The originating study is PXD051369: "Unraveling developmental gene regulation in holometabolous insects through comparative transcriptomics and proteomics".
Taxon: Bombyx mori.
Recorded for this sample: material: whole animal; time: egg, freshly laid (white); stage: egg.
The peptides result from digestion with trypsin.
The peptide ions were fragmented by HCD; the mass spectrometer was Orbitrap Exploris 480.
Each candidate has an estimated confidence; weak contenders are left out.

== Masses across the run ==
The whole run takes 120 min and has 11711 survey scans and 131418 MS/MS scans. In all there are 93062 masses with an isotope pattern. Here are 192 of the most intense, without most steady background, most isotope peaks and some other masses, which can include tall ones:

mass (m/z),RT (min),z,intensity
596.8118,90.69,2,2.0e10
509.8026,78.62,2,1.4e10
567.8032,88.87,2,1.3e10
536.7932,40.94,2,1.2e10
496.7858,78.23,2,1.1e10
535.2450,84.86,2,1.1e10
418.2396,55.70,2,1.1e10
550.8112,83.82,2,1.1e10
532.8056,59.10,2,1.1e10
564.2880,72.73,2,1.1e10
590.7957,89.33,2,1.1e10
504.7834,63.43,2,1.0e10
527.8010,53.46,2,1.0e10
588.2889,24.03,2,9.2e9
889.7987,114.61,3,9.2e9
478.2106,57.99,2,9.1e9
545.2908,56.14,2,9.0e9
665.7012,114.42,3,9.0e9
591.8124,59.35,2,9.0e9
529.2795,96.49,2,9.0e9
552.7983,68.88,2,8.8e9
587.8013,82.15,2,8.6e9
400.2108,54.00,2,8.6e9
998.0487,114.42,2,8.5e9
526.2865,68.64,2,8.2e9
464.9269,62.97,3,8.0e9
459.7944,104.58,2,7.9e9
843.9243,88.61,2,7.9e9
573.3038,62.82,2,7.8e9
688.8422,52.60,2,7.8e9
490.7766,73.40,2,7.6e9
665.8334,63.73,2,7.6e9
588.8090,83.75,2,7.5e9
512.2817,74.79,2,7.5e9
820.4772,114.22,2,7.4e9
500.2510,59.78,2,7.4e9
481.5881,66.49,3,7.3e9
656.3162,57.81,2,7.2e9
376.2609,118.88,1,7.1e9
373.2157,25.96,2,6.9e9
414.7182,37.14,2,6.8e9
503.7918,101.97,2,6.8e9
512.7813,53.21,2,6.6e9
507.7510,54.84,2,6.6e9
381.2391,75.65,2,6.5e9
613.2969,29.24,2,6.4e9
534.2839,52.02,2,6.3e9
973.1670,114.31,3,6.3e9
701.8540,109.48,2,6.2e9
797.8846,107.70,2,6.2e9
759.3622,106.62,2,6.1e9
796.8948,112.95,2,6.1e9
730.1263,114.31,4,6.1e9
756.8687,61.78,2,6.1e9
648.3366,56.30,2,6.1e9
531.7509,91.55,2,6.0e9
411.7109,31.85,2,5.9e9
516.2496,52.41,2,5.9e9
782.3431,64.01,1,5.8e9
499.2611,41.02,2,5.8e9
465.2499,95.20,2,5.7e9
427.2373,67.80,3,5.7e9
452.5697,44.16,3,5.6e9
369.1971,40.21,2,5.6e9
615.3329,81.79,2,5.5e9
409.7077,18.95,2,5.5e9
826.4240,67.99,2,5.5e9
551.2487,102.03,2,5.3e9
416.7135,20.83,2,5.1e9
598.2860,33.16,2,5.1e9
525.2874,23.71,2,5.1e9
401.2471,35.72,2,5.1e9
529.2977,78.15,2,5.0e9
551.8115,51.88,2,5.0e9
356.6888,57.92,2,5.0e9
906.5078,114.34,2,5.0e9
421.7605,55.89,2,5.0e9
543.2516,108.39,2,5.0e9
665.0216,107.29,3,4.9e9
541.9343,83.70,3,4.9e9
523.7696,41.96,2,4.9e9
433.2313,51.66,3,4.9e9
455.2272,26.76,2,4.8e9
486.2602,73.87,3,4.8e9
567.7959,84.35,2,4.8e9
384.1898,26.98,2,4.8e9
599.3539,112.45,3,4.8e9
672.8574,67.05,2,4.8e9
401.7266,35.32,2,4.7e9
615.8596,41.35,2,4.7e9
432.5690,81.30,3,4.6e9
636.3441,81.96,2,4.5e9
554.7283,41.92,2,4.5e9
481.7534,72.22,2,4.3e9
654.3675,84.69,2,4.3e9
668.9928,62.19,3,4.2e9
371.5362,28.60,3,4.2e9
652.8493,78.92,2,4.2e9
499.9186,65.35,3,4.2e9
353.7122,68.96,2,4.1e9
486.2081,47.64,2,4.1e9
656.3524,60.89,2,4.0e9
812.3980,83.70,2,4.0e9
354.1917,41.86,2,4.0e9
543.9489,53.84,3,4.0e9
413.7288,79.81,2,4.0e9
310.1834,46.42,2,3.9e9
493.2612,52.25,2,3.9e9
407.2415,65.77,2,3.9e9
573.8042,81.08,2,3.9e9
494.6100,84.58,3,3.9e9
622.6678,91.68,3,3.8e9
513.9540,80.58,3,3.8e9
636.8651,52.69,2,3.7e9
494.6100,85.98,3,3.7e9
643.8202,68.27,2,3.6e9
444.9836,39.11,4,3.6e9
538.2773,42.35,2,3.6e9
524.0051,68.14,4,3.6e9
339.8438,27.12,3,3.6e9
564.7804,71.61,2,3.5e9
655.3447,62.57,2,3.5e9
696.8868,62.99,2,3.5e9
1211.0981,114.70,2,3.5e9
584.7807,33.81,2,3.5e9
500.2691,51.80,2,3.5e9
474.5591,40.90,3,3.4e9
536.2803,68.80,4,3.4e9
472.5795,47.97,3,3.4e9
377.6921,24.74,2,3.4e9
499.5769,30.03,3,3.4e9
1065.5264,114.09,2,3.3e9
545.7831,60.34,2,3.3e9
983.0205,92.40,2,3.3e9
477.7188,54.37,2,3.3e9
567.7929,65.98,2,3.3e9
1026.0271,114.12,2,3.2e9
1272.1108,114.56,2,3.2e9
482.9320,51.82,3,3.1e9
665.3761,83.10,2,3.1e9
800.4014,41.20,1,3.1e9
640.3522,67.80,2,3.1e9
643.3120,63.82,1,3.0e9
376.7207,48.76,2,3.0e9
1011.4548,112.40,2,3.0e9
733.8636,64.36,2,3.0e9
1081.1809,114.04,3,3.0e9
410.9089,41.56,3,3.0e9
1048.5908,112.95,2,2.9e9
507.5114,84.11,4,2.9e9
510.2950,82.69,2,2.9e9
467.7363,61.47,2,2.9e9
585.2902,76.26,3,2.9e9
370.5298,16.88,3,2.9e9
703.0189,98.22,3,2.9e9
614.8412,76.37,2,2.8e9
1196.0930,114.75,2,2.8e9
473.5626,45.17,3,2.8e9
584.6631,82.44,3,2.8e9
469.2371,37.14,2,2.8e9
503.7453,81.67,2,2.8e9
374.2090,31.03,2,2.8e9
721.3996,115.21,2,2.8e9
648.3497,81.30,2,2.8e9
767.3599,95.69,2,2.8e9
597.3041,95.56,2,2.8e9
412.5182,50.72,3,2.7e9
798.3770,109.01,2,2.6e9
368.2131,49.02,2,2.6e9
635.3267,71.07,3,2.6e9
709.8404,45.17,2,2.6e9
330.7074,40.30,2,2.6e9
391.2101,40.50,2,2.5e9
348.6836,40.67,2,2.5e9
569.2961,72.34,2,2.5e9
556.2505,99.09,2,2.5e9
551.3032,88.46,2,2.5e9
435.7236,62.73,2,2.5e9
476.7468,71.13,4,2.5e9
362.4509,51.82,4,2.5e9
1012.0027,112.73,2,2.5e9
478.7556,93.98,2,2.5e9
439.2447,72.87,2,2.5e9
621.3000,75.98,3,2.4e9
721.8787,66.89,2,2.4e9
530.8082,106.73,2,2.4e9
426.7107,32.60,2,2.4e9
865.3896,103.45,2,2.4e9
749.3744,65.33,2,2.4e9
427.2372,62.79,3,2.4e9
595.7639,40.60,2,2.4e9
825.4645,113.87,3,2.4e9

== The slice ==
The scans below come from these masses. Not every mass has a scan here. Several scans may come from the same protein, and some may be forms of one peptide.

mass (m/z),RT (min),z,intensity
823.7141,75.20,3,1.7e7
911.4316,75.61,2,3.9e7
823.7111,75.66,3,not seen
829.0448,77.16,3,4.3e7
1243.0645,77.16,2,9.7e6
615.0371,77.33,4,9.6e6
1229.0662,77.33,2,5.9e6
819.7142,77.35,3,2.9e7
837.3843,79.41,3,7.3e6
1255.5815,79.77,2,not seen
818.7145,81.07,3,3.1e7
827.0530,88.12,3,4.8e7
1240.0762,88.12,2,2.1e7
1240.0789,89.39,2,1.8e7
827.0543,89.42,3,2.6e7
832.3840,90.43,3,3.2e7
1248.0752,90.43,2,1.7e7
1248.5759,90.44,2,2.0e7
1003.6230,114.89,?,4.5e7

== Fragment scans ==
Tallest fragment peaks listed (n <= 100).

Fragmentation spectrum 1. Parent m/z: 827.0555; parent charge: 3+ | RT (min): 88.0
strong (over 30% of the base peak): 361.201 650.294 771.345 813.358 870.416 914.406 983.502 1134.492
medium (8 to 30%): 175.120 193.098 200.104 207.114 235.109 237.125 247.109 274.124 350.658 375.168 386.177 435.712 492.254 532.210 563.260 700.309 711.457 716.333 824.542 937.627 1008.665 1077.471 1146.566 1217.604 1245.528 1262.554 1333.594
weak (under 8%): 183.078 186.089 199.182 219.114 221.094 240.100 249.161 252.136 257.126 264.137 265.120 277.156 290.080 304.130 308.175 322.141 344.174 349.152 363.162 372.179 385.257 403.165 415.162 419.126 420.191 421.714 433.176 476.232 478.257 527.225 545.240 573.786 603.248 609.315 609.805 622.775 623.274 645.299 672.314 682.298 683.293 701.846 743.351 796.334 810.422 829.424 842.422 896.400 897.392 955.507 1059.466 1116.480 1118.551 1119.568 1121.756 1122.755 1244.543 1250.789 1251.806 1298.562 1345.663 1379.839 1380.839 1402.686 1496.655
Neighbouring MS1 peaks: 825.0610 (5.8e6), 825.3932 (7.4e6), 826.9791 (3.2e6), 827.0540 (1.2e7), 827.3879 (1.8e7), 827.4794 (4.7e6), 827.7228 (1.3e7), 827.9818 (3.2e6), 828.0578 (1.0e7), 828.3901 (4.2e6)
First choice: (+26)-YGQSTHAVIYAQGYTYSSDWR, moderate
Protein: Vitellogenin (VG, Q27309), if the peptide is right
Fragment annotation: 175.120 y1; 361.201 y2; 476.232 y3; 563.260 y4; 650.294 y5; 813.358 y6; 914.406 y7; 1077.471 y8; 1134.492 y9; 1262.554 y10; 1333.594 y11; 1496.655 y12; 247.109 b2; 375.168 b3; 700.309 b6; 350.658 b6^2+; 771.345 b7; 386.177 b7^2+; 870.416 b8; 435.712 b8^2+; 983.502 b9; 492.254 b9^2+; 1146.566 b10; 573.786 b10^2+; 1217.604 b11; 1345.663 b12; 1402.686 b13; 701.846 b13^2+; 344.174 y2-17; 796.334 y6-17; 896.400 y7-18; 1059.466 y8-18; 1116.480 y9-18; 1244.543 y10-18; 1245.528 y10-17; 622.775 y10-18^2+; 545.240 b5-18; 682.298 b6-18; 219.114 a2; 672.314 a6; 743.351 a7; 842.422 a8; 955.507 a9; 186.089 GQ internal; 193.098 GY-28 internal; 200.104 AQ internal; 207.114 YA-28 internal; 221.094 GY internal; 235.109 YA internal; 237.125 YT-28 internal; 249.161 IY-28 internal; 257.126 AQG internal; 265.120 YT internal; 277.156 IY internal; 304.130 GYT-18 internal; 308.175 HAV internal; 322.141 GYT internal; 349.152 QGY internal; 420.191 YAQG internal; 623.274 y10-18^2+ 13C

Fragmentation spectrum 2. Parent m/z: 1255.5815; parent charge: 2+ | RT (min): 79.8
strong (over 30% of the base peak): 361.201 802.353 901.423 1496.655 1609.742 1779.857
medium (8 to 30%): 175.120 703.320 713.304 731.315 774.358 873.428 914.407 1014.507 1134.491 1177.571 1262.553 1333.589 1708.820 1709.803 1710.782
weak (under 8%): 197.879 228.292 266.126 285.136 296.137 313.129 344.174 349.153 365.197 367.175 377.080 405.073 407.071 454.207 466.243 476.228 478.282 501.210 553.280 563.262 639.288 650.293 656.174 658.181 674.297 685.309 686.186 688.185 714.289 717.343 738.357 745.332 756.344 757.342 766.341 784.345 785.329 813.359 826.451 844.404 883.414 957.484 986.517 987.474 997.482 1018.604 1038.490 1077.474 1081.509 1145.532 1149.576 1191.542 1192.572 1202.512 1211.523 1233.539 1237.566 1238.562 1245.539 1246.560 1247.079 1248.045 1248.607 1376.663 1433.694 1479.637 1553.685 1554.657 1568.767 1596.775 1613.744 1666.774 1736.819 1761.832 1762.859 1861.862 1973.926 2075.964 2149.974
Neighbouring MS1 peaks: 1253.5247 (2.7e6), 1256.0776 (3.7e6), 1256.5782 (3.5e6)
First choice: YGQSTH(cam)AVIYAQGYTYSSDWR, strong
Protein: Vitellogenin (VG, Q27309)
Fragment annotation: 175.120 y1; 361.201 y2; 476.228 y3; 563.262 y4; 650.293 y5; 813.359 y6; 914.407 y7; 1077.474 y8; 1134.491 y9; 1262.553 y10; 1333.589 y11; 1496.655 y12; 1609.742 y13; 1708.820 y14; 1779.857 y15; 1973.926 y16; 987.474 y16^2+; 1081.509 y18^2+; 1145.532 y19^2+; 349.153 b3; 731.315 b6; 802.353 b7; 901.423 b8; 1014.507 b9; 1177.571 b10; 1248.607 b11; 1376.663 b12; 1433.694 b13; 717.343 b13^2+; 2149.974 b19; 344.174 y2-17; 1479.637 y12-17; 1761.832 y15-18; 713.304 b6-18; 714.289 b6-17; 784.345 b7-18; 785.329 b7-17; 883.414 b8-18; 997.482 b9-17; 703.320 a6; 774.358 a7; 873.428 a8; 986.517 a9; 1149.576 a10; 1247.079 p-17^2+; 266.126 H(cam)A internal; 296.137 TH(cam) internal; 365.197 H(cam)AV internal; 367.175 TH(cam)A internal; 454.207 STH(cam)A internal; 466.243 TH(cam)AV internal; 478.282 H(cam)AVI internal

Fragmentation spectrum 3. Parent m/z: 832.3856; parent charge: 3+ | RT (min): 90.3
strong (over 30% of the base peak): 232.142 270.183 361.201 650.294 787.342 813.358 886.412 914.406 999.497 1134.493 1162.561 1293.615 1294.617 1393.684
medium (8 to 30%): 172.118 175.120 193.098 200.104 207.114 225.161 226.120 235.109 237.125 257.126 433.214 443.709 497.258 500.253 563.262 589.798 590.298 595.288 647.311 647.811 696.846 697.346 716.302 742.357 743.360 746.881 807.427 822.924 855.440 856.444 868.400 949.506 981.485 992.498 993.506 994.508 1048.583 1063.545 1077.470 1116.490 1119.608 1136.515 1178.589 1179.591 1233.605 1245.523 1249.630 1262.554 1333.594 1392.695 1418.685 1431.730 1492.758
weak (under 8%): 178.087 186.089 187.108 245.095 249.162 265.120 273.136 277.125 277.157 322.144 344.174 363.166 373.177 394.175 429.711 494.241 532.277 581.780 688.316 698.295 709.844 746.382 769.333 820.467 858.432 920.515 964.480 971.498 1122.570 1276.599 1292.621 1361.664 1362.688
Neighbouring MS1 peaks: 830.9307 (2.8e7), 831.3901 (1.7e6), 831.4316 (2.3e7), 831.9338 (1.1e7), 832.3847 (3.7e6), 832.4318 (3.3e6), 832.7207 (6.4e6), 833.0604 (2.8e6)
First choice: none found

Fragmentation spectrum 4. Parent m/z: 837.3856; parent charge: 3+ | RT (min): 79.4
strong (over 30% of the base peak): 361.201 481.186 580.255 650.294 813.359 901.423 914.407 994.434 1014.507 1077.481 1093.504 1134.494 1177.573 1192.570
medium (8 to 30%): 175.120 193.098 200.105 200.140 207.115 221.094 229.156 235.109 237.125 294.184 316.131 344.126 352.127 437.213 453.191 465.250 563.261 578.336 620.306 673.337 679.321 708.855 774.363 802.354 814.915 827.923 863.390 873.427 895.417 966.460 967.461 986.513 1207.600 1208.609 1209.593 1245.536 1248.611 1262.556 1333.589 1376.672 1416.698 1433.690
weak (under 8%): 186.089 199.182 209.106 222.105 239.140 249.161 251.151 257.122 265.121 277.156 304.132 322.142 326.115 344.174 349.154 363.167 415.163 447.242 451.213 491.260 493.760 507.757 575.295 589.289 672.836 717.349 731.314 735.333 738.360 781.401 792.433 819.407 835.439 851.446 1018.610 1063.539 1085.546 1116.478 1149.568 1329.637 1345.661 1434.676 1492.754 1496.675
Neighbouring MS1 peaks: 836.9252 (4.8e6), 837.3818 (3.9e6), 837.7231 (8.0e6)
Same neutral mass as scan 2, at another charge and at about the same time. Shared peaks include scan 2's y4, y5, y6, y7, y8, y9, y10 and y11.
First choice: YGQSTH(cam)AVIYAQGYTYSSDWR, moderate
Protein: Vitellogenin (VG, Q27309), if the peptide is right
Fragment annotation: 175.120 y1; 361.201 y2; 563.261 y4; 650.294 y5; 813.359 y6; 914.407 y7; 1077.481 y8; 1134.494 y9; 1262.556 y10; 1333.589 y11; 221.094 b2; 349.154 b3; 731.314 b6; 802.354 b7; 901.423 b8; 451.213 b8^2+; 1014.507 b9; 507.757 b9^2+; 1177.573 b10; 589.289 b10^2+; 1248.611 b11; 1376.672 b12; 1433.690 b13; 717.349 b13^2+; 344.174 y2-17; 1116.478 y9-18; 1245.536 y10-17; 193.098 a2; 774.363 a7; 873.427 a8; 986.513 a9; 186.089 GQ internal; 200.105 AQ internal; 207.115 YA-28 internal; 235.109 YA internal; 237.125 YT-28 internal; 249.161 IY-28 internal; 265.121 YT internal; 277.156 IY internal; 304.132 GYT-18 internal; 322.142 GYT internal; 363.167 YAQ internal

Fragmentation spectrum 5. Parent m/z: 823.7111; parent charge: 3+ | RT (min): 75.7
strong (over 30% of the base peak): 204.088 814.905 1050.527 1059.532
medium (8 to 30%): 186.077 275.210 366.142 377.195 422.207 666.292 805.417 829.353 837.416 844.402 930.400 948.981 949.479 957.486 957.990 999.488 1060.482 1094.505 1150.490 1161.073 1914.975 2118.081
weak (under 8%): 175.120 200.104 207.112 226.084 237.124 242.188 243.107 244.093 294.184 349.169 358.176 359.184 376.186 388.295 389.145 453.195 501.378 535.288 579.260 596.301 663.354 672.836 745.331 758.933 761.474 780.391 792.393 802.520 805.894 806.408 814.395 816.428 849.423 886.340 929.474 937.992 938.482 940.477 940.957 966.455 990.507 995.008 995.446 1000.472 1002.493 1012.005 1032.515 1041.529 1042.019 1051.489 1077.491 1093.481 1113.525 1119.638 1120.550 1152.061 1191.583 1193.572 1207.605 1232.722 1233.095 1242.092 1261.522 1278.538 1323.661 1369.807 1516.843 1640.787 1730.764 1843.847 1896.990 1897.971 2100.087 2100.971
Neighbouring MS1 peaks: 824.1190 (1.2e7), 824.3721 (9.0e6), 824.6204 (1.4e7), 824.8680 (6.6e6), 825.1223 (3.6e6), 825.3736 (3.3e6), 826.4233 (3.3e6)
First choice: YGQSTHAVIYAQGYTYSSDW(ox)R, weak
Protein: Vitellogenin (VG, Q27309), if the peptide is right
Fragment annotation: 175.120 y1; 377.195 y2; 579.260 y4; 666.292 y5; 829.353 y6; 930.400 y7; 1150.490 y9; 1278.538 y10; 745.331 b7; 844.402 b8; 957.486 b9; 1120.550 b10; 1191.583 b11; 596.301 b11^2+; 1640.787 b15; 359.184 y2-18; 1261.522 y10-17

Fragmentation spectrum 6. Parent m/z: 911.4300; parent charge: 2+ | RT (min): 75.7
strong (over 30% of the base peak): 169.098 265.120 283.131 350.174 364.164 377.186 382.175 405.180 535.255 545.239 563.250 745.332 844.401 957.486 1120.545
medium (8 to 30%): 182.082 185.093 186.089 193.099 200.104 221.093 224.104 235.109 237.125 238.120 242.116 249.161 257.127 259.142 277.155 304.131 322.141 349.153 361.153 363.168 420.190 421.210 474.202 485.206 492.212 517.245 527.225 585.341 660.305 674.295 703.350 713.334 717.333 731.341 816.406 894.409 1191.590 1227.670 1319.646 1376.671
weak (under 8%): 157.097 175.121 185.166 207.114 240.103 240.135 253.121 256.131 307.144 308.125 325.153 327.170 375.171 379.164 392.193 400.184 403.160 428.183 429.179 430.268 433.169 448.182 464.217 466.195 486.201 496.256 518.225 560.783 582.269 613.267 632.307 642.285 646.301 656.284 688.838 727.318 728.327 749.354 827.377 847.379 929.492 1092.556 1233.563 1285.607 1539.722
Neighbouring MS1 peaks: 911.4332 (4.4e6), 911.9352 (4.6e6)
First choice: YGQSTHAVIYAQGYTY, very strong
Protein: Vitellogenin (VG, Q27309)
Fragment annotation: 182.082 y1; 283.131 y2; 221.093 b2; 349.153 b3; 674.295 b6; 745.332 b7; 844.401 b8; 957.486 b9; 1120.545 b10; 560.783 b10^2+; 1191.590 b11; 1319.646 b12; 1376.671 b13; 688.838 b13^2+; 1539.722 b14; 265.120 y2-18; 428.183 y3-18; 485.206 y4-18; 613.267 y5-18; 656.284 b6-18; 727.318 b7-18; 827.377 b8-17; 193.099 a2; 646.301 a6; 717.333 a7; 816.406 a8; 929.492 a9; 1092.556 a10; 257.127 AQG internal; 304.131 GYT-18 internal; 322.141 GYT internal; 363.168 YAQ internal; 420.190 YAQG internal

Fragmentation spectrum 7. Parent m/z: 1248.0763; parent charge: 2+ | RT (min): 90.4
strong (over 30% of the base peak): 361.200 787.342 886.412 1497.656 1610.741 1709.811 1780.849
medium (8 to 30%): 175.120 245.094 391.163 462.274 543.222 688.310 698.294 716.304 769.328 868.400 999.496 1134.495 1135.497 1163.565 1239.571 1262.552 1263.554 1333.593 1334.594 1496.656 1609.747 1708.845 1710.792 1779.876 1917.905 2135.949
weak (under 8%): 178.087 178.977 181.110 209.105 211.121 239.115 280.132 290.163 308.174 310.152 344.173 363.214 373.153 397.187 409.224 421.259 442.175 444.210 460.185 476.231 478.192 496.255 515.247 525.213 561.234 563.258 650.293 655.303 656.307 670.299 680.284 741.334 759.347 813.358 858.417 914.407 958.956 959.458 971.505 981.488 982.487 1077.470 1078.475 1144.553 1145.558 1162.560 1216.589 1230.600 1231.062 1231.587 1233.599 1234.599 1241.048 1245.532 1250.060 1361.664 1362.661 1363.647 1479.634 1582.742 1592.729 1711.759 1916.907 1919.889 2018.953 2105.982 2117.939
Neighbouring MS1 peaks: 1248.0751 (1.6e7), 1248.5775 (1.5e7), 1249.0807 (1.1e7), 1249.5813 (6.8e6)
Relative to scan 2, the neutral mass is about 15.01 Da lighter. The peaks in common include that scan's y6, y7, y8, y9, y10, y11, y12 and y13. Moved by the same mass: scan 2's b6 to 716.304, b7 to 787.342, b8 to 886.412, b9 to 999.496, b10 to 1162.560.
First choice: (ac)-YGQSTHAVIYAQGYTYSSDWR, strong
Protein: Vitellogenin (VG, Q27309)
Fragment annotation: 175.120 y1; 361.200 y2; 476.231 y3; 563.258 y4; 650.293 y5; 813.358 y6; 914.407 y7; 1077.470 y8; 1134.495 y9; 1262.552 y10; 1333.593 y11; 1496.656 y12; 1609.747 y13; 1916.907 y16; 958.956 y16^2+; 391.163 b3; 478.192 b4; 716.304 b6; 787.342 b7; 886.412 b8; 999.496 b9; 1162.560 b10; 1233.599 b11; 1361.664 b12; 344.173 y2-17; 1245.532 y10-17; 1479.634 y12-17; 245.094 b2-18; 373.153 b3-18; 460.185 b4-18; 561.234 b5-18; 698.294 b6-18; 769.328 b7-18; 868.400 b8-18; 981.488 b9-18; 1144.553 b10-18; 2117.939 b19-17; 178.087 a1; 688.310 a6; 759.347 a7; 858.417 a8; 971.505 a9; 1239.571 p-17^2+; 181.110 HA-28 internal; 209.105 HA internal; 211.121 TH-28 internal; 239.115 TH internal; 308.174 HAV internal; 310.152 THA internal; 397.187 STHA internal; 409.224 THAV internal; 421.259 HAVI internal; 982.487 b9-18 13C; 1078.475 y8 13C; 1135.497 y9 13C; 1145.558 b10-18 13C; 1163.565 b10 13C; 1234.599 b11 13C; 1263.554 y10 13C; 1334.594 y11 13C; 1362.661 b12 13C

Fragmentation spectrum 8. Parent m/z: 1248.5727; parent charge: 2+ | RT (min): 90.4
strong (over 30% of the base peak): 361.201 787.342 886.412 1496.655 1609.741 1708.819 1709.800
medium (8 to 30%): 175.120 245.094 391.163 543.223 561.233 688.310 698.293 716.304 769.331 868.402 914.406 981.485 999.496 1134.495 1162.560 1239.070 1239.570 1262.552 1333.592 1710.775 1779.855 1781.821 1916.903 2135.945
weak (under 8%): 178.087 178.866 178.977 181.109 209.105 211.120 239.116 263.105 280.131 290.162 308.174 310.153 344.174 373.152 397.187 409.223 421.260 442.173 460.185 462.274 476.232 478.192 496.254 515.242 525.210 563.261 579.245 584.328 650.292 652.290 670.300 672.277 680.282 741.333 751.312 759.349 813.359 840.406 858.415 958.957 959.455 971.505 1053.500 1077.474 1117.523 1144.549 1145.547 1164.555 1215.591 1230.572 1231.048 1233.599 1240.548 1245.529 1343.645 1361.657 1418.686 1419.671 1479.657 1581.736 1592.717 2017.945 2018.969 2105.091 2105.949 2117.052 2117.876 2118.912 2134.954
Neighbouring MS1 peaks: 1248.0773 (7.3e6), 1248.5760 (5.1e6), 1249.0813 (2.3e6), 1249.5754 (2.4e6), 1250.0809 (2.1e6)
Compared with scan 2, this peptide measures about 14.02 Da lighter. The peaks in common include scan 2's y8, y9, y10, y11, y12, y13, y14 and y15. Moved by the same mass: scan 2's b13 to 1419.671, b19 to 2135.945.
First choice: (carb)-YGQSTHAVIYAQGYTYSSDWR, moderate
Protein: Vitellogenin (VG, Q27309), if the peptide is right
Fragment annotation: 175.120 y1; 361.201 y2; 476.232 y3; 563.261 y4; 650.292 y5; 813.359 y6; 914.406 y7; 1077.474 y8; 1134.495 y9; 1262.552 y10; 1333.592 y11; 1496.655 y12; 1609.741 y13; 1708.819 y14; 1779.855 y15; 1916.903 y16; 958.957 y16^2+; 2017.945 y17; 1145.547 y20^2+; 1419.671 b13; 2135.945 b19; 344.174 y2-17; 1245.529 y10-17; 1592.717 y13-17; 2118.912 b19-17; 1239.570 p-18^2+; 181.109 HA-28 internal; 209.105 HA internal; 211.120 TH-28 internal; 239.116 TH internal; 308.174 HAV internal; 310.153 THA internal; 397.187 STHA internal; 409.223 THAV internal; 421.260 HAVI internal; 959.455 y16^2+ 13C

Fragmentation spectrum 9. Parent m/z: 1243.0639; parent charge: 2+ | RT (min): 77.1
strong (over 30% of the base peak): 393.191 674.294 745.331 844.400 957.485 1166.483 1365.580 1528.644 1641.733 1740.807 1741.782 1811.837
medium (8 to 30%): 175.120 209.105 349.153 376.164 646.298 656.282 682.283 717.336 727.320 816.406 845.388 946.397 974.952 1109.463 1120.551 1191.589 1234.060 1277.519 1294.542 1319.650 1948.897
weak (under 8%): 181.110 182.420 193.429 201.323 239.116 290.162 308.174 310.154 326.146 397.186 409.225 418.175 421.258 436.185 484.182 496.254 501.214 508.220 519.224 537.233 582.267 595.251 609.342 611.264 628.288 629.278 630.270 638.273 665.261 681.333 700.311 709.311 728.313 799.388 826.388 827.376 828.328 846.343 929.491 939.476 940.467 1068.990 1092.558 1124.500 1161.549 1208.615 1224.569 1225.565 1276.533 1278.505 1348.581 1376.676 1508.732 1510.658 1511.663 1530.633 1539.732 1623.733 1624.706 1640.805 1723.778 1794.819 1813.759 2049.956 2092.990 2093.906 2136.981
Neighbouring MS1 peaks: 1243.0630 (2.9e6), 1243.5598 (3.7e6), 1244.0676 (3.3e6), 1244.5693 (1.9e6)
Compared with scan 2, this peptide measures about 25.04 Da lighter. Shared peaks include scan 2's b3 and y1. Moved by the same mass, divided by the ion's charge: that scan's y9 to 1109.463 (y8 here), y16 to 1948.897, y16^2+ to 974.952, y18^2+ to 1068.990.
First choice: YGQSTHAVIYAQGYTYSSDW(diox)R, strong
Protein: Vitellogenin (VG, Q27309)
Fragment annotation: 175.120 y1; 393.191 y2; 508.220 y3; 595.251 y4; 682.283 y5; 946.397 y7; 1109.463 y8; 1166.483 y9; 1294.542 y10; 1365.580 y11; 1528.644 y12; 1641.733 y13; 1740.807 y14; 1811.837 y15; 1948.897 y16; 974.952 y16^2+; 2049.956 y17; 2136.981 y18; 1068.990 y18^2+; 349.153 b3; 436.185 b4; 537.233 b5; 674.294 b6; 745.331 b7; 844.400 b8; 957.485 b9; 1120.551 b10; 1191.589 b11; 1319.650 b12; 1376.676 b13; 1539.732 b14; 376.164 y2-17; 665.261 y5-17; 828.328 y6-17; 1276.533 y10-18; 1277.519 y10-17; 1624.706 y13-17; 1723.778 y14-17; 1794.819 y15-17; 1124.500 y19-17^2+; 418.175 b4-18; 519.224 b5-18; 656.282 b6-18; 727.320 b7-18; 826.388 b8-18; 827.376 b8-17; 939.476 b9-18; 940.467 b9-17; 646.298 a6; 717.336 a7; 816.406 a8; 929.491 a9; 1092.558 a10; 1234.060 p-18^2+; 181.110 HA-28 internal; 209.105 HA internal; 239.116 TH internal; 308.174 HAV internal; 310.154 THA internal; 326.146 STH internal; 397.186 STHA internal; 409.225 THAV internal; 421.258 HAVI internal

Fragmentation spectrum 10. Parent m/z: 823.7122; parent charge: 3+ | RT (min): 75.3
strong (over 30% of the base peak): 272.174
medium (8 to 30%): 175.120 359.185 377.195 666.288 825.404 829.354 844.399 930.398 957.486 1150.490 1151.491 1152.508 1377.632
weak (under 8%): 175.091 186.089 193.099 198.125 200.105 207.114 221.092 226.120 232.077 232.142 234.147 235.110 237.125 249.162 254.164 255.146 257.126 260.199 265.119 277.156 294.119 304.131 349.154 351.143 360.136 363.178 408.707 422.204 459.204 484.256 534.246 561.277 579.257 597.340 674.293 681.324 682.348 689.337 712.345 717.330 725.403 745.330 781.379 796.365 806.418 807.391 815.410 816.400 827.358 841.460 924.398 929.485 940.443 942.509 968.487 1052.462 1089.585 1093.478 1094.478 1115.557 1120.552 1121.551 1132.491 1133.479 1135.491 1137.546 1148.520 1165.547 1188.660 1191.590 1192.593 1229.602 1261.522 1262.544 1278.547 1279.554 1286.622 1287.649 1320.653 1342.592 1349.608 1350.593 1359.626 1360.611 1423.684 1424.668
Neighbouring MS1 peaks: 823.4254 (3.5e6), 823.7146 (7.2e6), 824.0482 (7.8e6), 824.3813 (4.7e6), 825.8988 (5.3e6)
Compared with scan 2, the neutral mass is about 41.03 Da lighter. Recurring here: scan 2's b3 and y1. Moved by the same mass: that scan's y9 to 1093.478 (y8 here).
First choice: YGQSTHAVIYAQGYTYSSDW(ox)R, strong
Protein: Vitellogenin (VG, Q27309)
Fragment annotation: 175.120 y1; 377.195 y2; 579.257 y4; 666.288 y5; 829.354 y6; 930.398 y7; 1093.478 y8; 1150.490 y9; 1278.547 y10; 221.092 b2; 349.154 b3; 674.293 b6; 745.330 b7; 844.399 b8; 957.486 b9; 1120.552 b10; 1191.590 b11; 359.185 y2-18; 1261.522 y10-17; 193.099 a2; 816.400 a8; 929.485 a9; 257.126 AQG internal; 1121.551 b10 13C; 1151.491 y9 13C; 1192.593 b11 13C; 1279.554 y10 13C

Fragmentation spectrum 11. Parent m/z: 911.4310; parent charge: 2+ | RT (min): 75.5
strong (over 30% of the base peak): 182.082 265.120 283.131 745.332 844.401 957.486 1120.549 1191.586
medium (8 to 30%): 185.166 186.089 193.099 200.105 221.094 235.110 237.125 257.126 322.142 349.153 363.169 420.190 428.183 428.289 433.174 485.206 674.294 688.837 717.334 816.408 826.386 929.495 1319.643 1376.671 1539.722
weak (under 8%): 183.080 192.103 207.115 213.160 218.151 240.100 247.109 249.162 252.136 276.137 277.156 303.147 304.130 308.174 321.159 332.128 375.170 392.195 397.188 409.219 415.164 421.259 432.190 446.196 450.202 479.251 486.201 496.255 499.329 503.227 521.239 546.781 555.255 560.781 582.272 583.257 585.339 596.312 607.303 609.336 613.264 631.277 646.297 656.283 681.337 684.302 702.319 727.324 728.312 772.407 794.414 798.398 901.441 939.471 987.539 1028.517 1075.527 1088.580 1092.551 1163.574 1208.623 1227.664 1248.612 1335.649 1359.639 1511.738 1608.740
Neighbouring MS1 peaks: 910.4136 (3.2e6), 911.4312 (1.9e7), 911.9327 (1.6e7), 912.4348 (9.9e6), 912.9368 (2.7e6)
The same precursor as scan 6 and at about the same time. Shared peaks include scan 6's b10^2+, b11, b12, b13, b13^2+, b14, y1 and y2.
First choice: YGQSTHAVIYAQGYTY, strong; alternatively YGQTSHAVIYAQGYTY, very weak
These differ by one swap of neighbours.
Protein: Vitellogenin (VG, Q27309)
Fragment annotation under the best match: 182.082 y1; 283.131 y2; 446.196 y3; 631.277 y5; 702.319 y6; 221.094 b2; 349.153 b3; 674.294 b6; 745.332 b7; 844.401 b8; 957.486 b9; 479.251 b9^2+; 1120.549 b10; 560.781 b10^2+; 1191.586 b11; 1319.643 b12; 1376.671 b13; 688.837 b13^2+; 1539.722 b14; 265.120 y2-18; 428.183 y3-18; 485.206 y4-18; 613.264 y5-18; 684.302 y6-18; 332.128 b3-17; 656.283 b6-18; 727.324 b7-18; 728.312 b7-17; 826.386 b8-18; 939.471 b9-18; 1359.639 b13-17; 193.099 a2; 321.159 a3; 646.297 a6; 717.334 a7; 816.408 a8; 929.495 a9; 1092.551 a10; 1511.738 a14; 185.166 VI-28 internal; 186.089 GQ internal; 200.105 AQ internal; 207.115 YA-28 internal; 213.160 VI internal; 235.110 YA internal; 249.162 IY-28 internal; 257.126 AQG internal; 277.156 IY internal; 304.130 GYT-18 internal; 308.174 HAV internal; 322.142 GYT internal; 363.169 YAQ internal; 397.188 STHA internal; 420.190 YAQG internal; 421.259 HAVI internal; 450.202 QGYT internal

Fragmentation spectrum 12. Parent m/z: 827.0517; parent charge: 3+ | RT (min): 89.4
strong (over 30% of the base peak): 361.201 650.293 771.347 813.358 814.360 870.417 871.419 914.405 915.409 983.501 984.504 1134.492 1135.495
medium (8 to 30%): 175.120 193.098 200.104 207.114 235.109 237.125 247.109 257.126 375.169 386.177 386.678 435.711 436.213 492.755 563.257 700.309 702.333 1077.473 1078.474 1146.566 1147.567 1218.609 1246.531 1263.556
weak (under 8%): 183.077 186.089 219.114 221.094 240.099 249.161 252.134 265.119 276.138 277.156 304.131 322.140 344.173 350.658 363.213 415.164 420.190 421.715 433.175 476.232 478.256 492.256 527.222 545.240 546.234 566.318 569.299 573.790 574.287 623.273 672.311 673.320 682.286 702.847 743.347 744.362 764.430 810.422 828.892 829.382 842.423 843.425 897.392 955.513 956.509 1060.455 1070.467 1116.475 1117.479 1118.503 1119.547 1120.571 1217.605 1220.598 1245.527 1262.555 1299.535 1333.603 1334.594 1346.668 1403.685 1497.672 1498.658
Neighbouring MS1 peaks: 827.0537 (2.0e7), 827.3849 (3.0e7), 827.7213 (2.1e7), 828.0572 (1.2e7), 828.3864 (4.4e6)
Relative to scan 2, the neutral mass is about 31.02 Da lighter. The peaks in common include that scan's y3, y4, y5, y6, y7, y8, y9 and y10. Moved by the same mass: that scan's b6 to 700.309, b7 to 771.347, b8 to 870.417, b9 to 983.501, b10 to 1146.566.
First choice: (+26)-YGQSTHAVIYAQGYTYSSDWR, strong
Protein: Vitellogenin (VG, Q27309)
Fragment annotation: 175.120 y1; 361.201 y2; 476.232 y3; 563.257 y4; 650.293 y5; 813.358 y6; 914.405 y7; 1077.473 y8; 1134.492 y9; 1262.555 y10; 702.333 y18^3+; 247.109 b2; 375.169 b3; 700.309 b6; 350.658 b6^2+; 771.347 b7; 386.177 b7^2+; 870.417 b8; 435.711 b8^2+; 983.501 b9; 492.256 b9^2+; 1146.566 b10; 573.790 b10^2+; 1217.605 b11; 344.173 y2-17; 546.234 y4-17; 1116.475 y9-18; 1245.527 y10-17; 545.240 b5-18; 219.114 a2; 672.311 a6; 743.347 a7; 842.423 a8; 955.513 a9; 186.089 GQ internal; 193.098 GY-28 internal; 200.104 AQ internal; 207.114 YA-28 internal; 221.094 GY internal; 235.109 YA internal; 237.125 YT-28 internal; 249.161 IY-28 internal; 257.126 AQG internal; 265.119 YT internal; 277.156 IY internal; 304.131 GYT-18 internal; 322.140 GYT internal; 420.190 YAQG internal; 436.213 b8^2+ 13C; 814.360 y6 13C; 956.509 a9 13C; 1246.531 y10-17 13C

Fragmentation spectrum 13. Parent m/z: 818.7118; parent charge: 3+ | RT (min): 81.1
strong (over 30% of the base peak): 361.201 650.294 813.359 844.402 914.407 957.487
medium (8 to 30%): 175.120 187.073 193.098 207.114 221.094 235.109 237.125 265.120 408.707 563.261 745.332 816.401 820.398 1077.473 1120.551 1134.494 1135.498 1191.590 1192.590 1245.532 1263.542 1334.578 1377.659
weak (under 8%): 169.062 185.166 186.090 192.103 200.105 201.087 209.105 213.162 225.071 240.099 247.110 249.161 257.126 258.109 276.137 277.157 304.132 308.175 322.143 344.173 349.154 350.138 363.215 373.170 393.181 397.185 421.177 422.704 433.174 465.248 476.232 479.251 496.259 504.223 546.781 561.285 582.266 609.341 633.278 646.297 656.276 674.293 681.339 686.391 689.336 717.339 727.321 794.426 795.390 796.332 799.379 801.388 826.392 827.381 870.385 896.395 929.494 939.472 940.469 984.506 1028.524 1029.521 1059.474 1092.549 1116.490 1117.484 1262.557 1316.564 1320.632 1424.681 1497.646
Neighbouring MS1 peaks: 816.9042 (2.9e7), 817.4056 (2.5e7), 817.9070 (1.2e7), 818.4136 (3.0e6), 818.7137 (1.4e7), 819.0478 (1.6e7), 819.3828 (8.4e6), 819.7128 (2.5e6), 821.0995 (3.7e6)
Against scan 2, this peptide measures about 56.03 Da lighter. The peaks in common include scan 2's y2, y3, y4, y5, y6, y7, y8 and y9. Moved by the same mass, divided by the ion's charge: scan 2's b12 to 1320.632, b13 to 1377.659, b13^2+ to 689.336.
First choice: YGQSTHAVIYAQ(deam)GYTYSSDWR, very strong
Protein: Vitellogenin (VG, Q27309)
Fragment annotation: 175.120 y1; 361.201 y2; 476.232 y3; 563.261 y4; 650.294 y5; 813.359 y6; 914.407 y7; 1077.473 y8; 1134.494 y9; 1263.542 y10; 1334.578 y11; 1497.646 y12; 221.094 b2; 349.154 b3; 674.293 b6; 745.332 b7; 373.170 b7^2+; 844.402 b8; 422.704 b8^2+; 957.487 b9; 479.251 b9^2+; 1120.551 b10; 1191.590 b11; 1320.632 b12; 1377.659 b13; 689.336 b13^2+; 344.173 y2-17; 796.332 y6-17; 896.395 y7-18; 1116.490 y9-18; 1245.532 y10-18; 1316.564 y11-18; 727.321 b7-18; 826.392 b8-18; 827.381 b8-17; 939.472 b9-18; 193.098 a2; 646.297 a6; 717.339 a7; 816.401 a8; 929.494 a9; 1092.549 a10; 185.166 VI-28 internal; 186.090 GQ internal; 187.073 Q(deam)G internal; 201.087 AQ(deam) internal; 207.114 YA-28 internal; 209.105 HA internal; 213.162 VI internal; 235.109 YA internal; 237.125 YT-28 internal; 247.110 YT-18 internal; 249.161 IY-28 internal; 258.109 AQ(deam)G internal; 265.120 YT internal; 277.157 IY internal; 304.132 GYT-18 internal; 308.175 HAV internal; 322.143 GYT internal; 350.138 Q(deam)GY internal; 397.185 STHA internal; 421.177 YAQ(deam)G internal; 1117.484 y9-18 13C; 1135.498 y9 13C; 1192.590 b11 13C

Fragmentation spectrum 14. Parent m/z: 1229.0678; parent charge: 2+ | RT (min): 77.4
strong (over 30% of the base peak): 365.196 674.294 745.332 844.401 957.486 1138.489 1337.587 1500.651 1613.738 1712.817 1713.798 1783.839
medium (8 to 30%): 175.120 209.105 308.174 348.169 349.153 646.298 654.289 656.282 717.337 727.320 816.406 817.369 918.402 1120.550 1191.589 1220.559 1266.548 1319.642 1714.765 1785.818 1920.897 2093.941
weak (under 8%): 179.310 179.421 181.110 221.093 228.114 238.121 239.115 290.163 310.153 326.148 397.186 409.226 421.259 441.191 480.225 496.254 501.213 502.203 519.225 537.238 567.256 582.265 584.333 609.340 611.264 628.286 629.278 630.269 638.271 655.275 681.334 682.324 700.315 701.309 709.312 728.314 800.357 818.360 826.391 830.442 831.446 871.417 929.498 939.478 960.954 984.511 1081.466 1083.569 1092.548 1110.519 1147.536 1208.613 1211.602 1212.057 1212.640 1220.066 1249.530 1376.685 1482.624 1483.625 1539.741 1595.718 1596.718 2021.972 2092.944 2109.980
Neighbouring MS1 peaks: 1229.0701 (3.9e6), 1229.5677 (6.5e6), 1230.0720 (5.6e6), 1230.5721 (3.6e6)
Against scan 2, the neutral mass is about 53.03 Da lighter. Recurring here: that scan's b3 and y1. Moved by the same mass, divided by the ion's charge: scan 2's y9 to 1081.466 (y8 here), y16 to 1920.897, y16^2+ to 960.954.
First choice: YGQSTHAVIYAQGYTYSSDW(kyn)R, strong
Protein: Vitellogenin (VG, Q27309)
Fragment annotation: 175.120 y1; 365.196 y2; 480.225 y3; 567.256 y4; 654.289 y5; 918.402 y7; 1081.466 y8; 1138.489 y9; 1266.548 y10; 1337.587 y11; 1500.651 y12; 1613.738 y13; 1712.817 y14; 1783.839 y15; 1920.897 y16; 960.954 y16^2+; 1147.536 y20^2+; 221.093 b2; 349.153 b3; 537.238 b5; 674.294 b6; 745.332 b7; 844.401 b8; 957.486 b9; 1120.550 b10; 1191.589 b11; 1319.642 b12; 1539.741 b14; 2092.944 b19; 348.169 y2-17; 1249.530 y10-17; 1483.625 y12-17; 1595.718 y13-18; 1596.718 y13-17; 1110.519 y19-17^2+; 519.225 b5-18; 656.282 b6-18; 727.320 b7-18; 826.391 b8-18; 939.478 b9-18; 646.298 a6; 717.337 a7; 816.406 a8; 1092.548 a10; 1220.066 p-18^2+; 1220.559 p-17^2+; 181.110 HA-28 internal; 209.105 HA internal; 239.115 TH internal; 308.174 HAV internal; 310.153 THA internal; 326.148 STH internal; 397.186 STHA internal; 409.226 THAV internal; 421.259 HAVI internal; 2093.941 b19 13C

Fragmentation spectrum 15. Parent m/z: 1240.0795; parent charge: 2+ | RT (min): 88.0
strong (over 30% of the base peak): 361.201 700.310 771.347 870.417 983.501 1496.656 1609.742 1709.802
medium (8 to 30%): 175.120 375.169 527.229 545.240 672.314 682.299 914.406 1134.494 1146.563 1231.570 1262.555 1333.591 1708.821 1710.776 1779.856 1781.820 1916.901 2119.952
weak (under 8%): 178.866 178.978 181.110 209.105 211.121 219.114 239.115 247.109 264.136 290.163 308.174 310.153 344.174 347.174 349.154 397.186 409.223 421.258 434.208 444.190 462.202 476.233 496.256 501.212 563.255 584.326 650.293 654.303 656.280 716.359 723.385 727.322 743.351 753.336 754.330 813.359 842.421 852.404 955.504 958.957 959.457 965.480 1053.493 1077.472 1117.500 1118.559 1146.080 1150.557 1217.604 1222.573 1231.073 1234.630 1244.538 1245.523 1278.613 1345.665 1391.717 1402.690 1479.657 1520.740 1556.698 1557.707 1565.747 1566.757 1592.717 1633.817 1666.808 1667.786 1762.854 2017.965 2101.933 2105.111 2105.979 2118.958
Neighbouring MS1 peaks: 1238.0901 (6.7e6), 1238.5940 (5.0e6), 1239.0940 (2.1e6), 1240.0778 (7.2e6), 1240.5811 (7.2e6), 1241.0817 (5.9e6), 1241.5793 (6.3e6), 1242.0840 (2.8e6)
Same neutral mass as scan 12, at another charge. Shared peaks include scan 12's y2, y3, y5, y6, y7, y8, y9 and y10.
First choice: (+26)-YGQSTHAVIYAQGYTYSSDWR, strong
Protein: Vitellogenin (VG, Q27309)
Fragment annotation: 175.120 y1; 361.201 y2; 476.233 y3; 650.293 y5; 813.359 y6; 914.406 y7; 1077.472 y8; 1134.494 y9; 1262.555 y10; 1333.591 y11; 1496.656 y12; 1609.742 y13; 1708.821 y14; 1779.856 y15; 2017.965 y17; 247.109 b2; 375.169 b3; 462.202 b4; 563.255 b5; 700.310 b6; 771.347 b7; 870.417 b8; 983.501 b9; 1146.563 b10; 1217.604 b11; 1345.665 b12; 1402.690 b13; 1565.747 b14; 1666.808 b15; 1916.901 b17; 958.957 b17^2+; 2118.958 b19; 344.174 y2-17; 1244.538 y10-18; 1245.523 y10-17; 1592.717 y13-17; 444.190 b4-18; 545.240 b5-18; 682.299 b6-18; 753.336 b7-18; 852.404 b8-18; 2101.933 b19-17; 219.114 a2; 347.174 a3; 434.208 a4; 672.314 a6; 743.351 a7; 842.421 a8; 955.504 a9; 1231.073 p-18^2+; 1231.570 p-17^2+; 181.110 HA-28 internal; 209.105 HA internal; 211.121 TH-28 internal; 239.115 TH internal; 308.174 HAV internal; 310.153 THA internal; 349.154 QGY internal; 397.186 STHA internal; 409.223 THAV internal; 421.258 HAVI internal; 959.457 b17^2+ 13C; 1566.757 b14 13C; 2119.952 b19 13C

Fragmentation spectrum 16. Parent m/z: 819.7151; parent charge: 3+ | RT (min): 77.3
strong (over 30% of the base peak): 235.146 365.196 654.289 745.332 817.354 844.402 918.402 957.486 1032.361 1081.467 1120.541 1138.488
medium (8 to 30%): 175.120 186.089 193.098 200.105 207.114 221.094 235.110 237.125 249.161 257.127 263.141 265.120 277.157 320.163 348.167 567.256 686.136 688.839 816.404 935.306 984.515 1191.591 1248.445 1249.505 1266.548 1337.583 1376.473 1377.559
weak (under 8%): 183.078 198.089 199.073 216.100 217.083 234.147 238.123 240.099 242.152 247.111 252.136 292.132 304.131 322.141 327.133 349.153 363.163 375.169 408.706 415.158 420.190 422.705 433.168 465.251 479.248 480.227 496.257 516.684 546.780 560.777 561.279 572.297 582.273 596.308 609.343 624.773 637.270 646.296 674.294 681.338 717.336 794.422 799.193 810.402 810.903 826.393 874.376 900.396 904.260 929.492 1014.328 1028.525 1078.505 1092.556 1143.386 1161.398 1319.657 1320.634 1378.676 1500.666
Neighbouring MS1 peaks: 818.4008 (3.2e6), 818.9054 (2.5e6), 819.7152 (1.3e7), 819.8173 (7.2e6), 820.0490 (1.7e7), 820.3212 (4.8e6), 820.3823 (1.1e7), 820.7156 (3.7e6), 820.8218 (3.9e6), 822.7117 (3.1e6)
Same neutral mass as scan 14, at another charge and at about the same time. The peaks in common include that scan's y3, y4, y5, y7, y8, y9, y10 and y11.
First choice: YGQSTHAVIYAQGYTYSSDW(kyn)R, strong
Protein: Vitellogenin (VG, Q27309)
Fragment annotation: 175.120 y1; 365.196 y2; 480.227 y3; 567.256 y4; 654.289 y5; 817.354 y6; 918.402 y7; 1081.467 y8; 1138.488 y9; 1266.548 y10; 1337.583 y11; 221.094 b2; 349.153 b3; 674.294 b6; 745.332 b7; 844.402 b8; 422.705 b8^2+; 957.486 b9; 479.248 b9^2+; 1120.541 b10; 560.777 b10^2+; 1191.591 b11; 1319.657 b12; 688.839 b13^2+; 348.167 y2-17; 900.396 y7-18; 624.773 y10-18^2+; 826.393 b8-18; 193.098 a2; 646.296 a6; 717.336 a7; 816.404 a8; 929.492 a9; 1092.556 a10; 186.089 GQ internal; 198.089 QS-18 internal; 200.105 AQ internal; 207.114 YA-28 internal; 216.100 QS internal; 235.110 YA internal; 237.125 YT-28 internal; 247.111 YT-18 internal; 249.161 IY-28 internal; 257.127 AQG internal; 265.120 YT internal; 277.157 IY internal; 304.131 GYT-18 internal; 322.141 GYT internal; 420.190 YAQG internal; 561.279 b10^2+ 13C

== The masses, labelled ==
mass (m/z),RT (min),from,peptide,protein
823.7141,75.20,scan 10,YGQSTHAVIYAQGYTYSSDW(ox)R,VG
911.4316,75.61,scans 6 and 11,YGQSTHAVIYAQGYTY,VG
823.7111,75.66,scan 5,YGQSTHAVIYAQGYTYSSDW(ox)R (only a guess),"VG, if the peptide is right"
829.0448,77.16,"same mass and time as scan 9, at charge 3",YGQSTHAVIYAQGYTYSSDW(diox)R,VG
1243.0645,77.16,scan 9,YGQSTHAVIYAQGYTYSSDW(diox)R,VG
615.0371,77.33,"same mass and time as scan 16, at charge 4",YGQSTHAVIYAQGYTYSSDW(kyn)R,VG
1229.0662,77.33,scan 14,YGQSTHAVIYAQGYTYSSDW(kyn)R,VG
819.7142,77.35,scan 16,YGQSTHAVIYAQGYTYSSDW(kyn)R,VG
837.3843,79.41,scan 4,YGQSTH(cam)AVIYAQGYTYSSDWR (uncertain),"VG, if the peptide is right"
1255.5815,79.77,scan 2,YGQSTH(cam)AVIYAQGYTYSSDWR,VG
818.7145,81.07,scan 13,YGQSTHAVIYAQ(deam)GYTYSSDWR,VG
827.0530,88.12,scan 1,(+26)-YGQSTHAVIYAQGYTYSSDWR (uncertain),"VG, if the peptide is right"
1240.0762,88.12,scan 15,(+26)-YGQSTHAVIYAQGYTYSSDWR,VG
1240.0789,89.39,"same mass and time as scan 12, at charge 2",(+26)-YGQSTHAVIYAQGYTYSSDWR,VG
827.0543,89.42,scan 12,(+26)-YGQSTHAVIYAQGYTYSSDWR,VG
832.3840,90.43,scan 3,unassigned,-
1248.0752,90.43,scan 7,(ac)-YGQSTHAVIYAQGYTYSSDWR,VG
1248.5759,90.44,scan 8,(carb)-YGQSTHAVIYAQGYTYSSDWR (uncertain),"VG, if the peptide is right"
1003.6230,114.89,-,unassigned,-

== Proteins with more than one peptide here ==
- Scans 2, 6, 7, 9, 10, 11, 12, 13, 14, 15 and 16: 2 peptides of Vitellogenin (VG, Q27309). These scans cover residues 1086-1106 of its 1782 residues. Scans 1, 4, 5 and 8 may belong here too.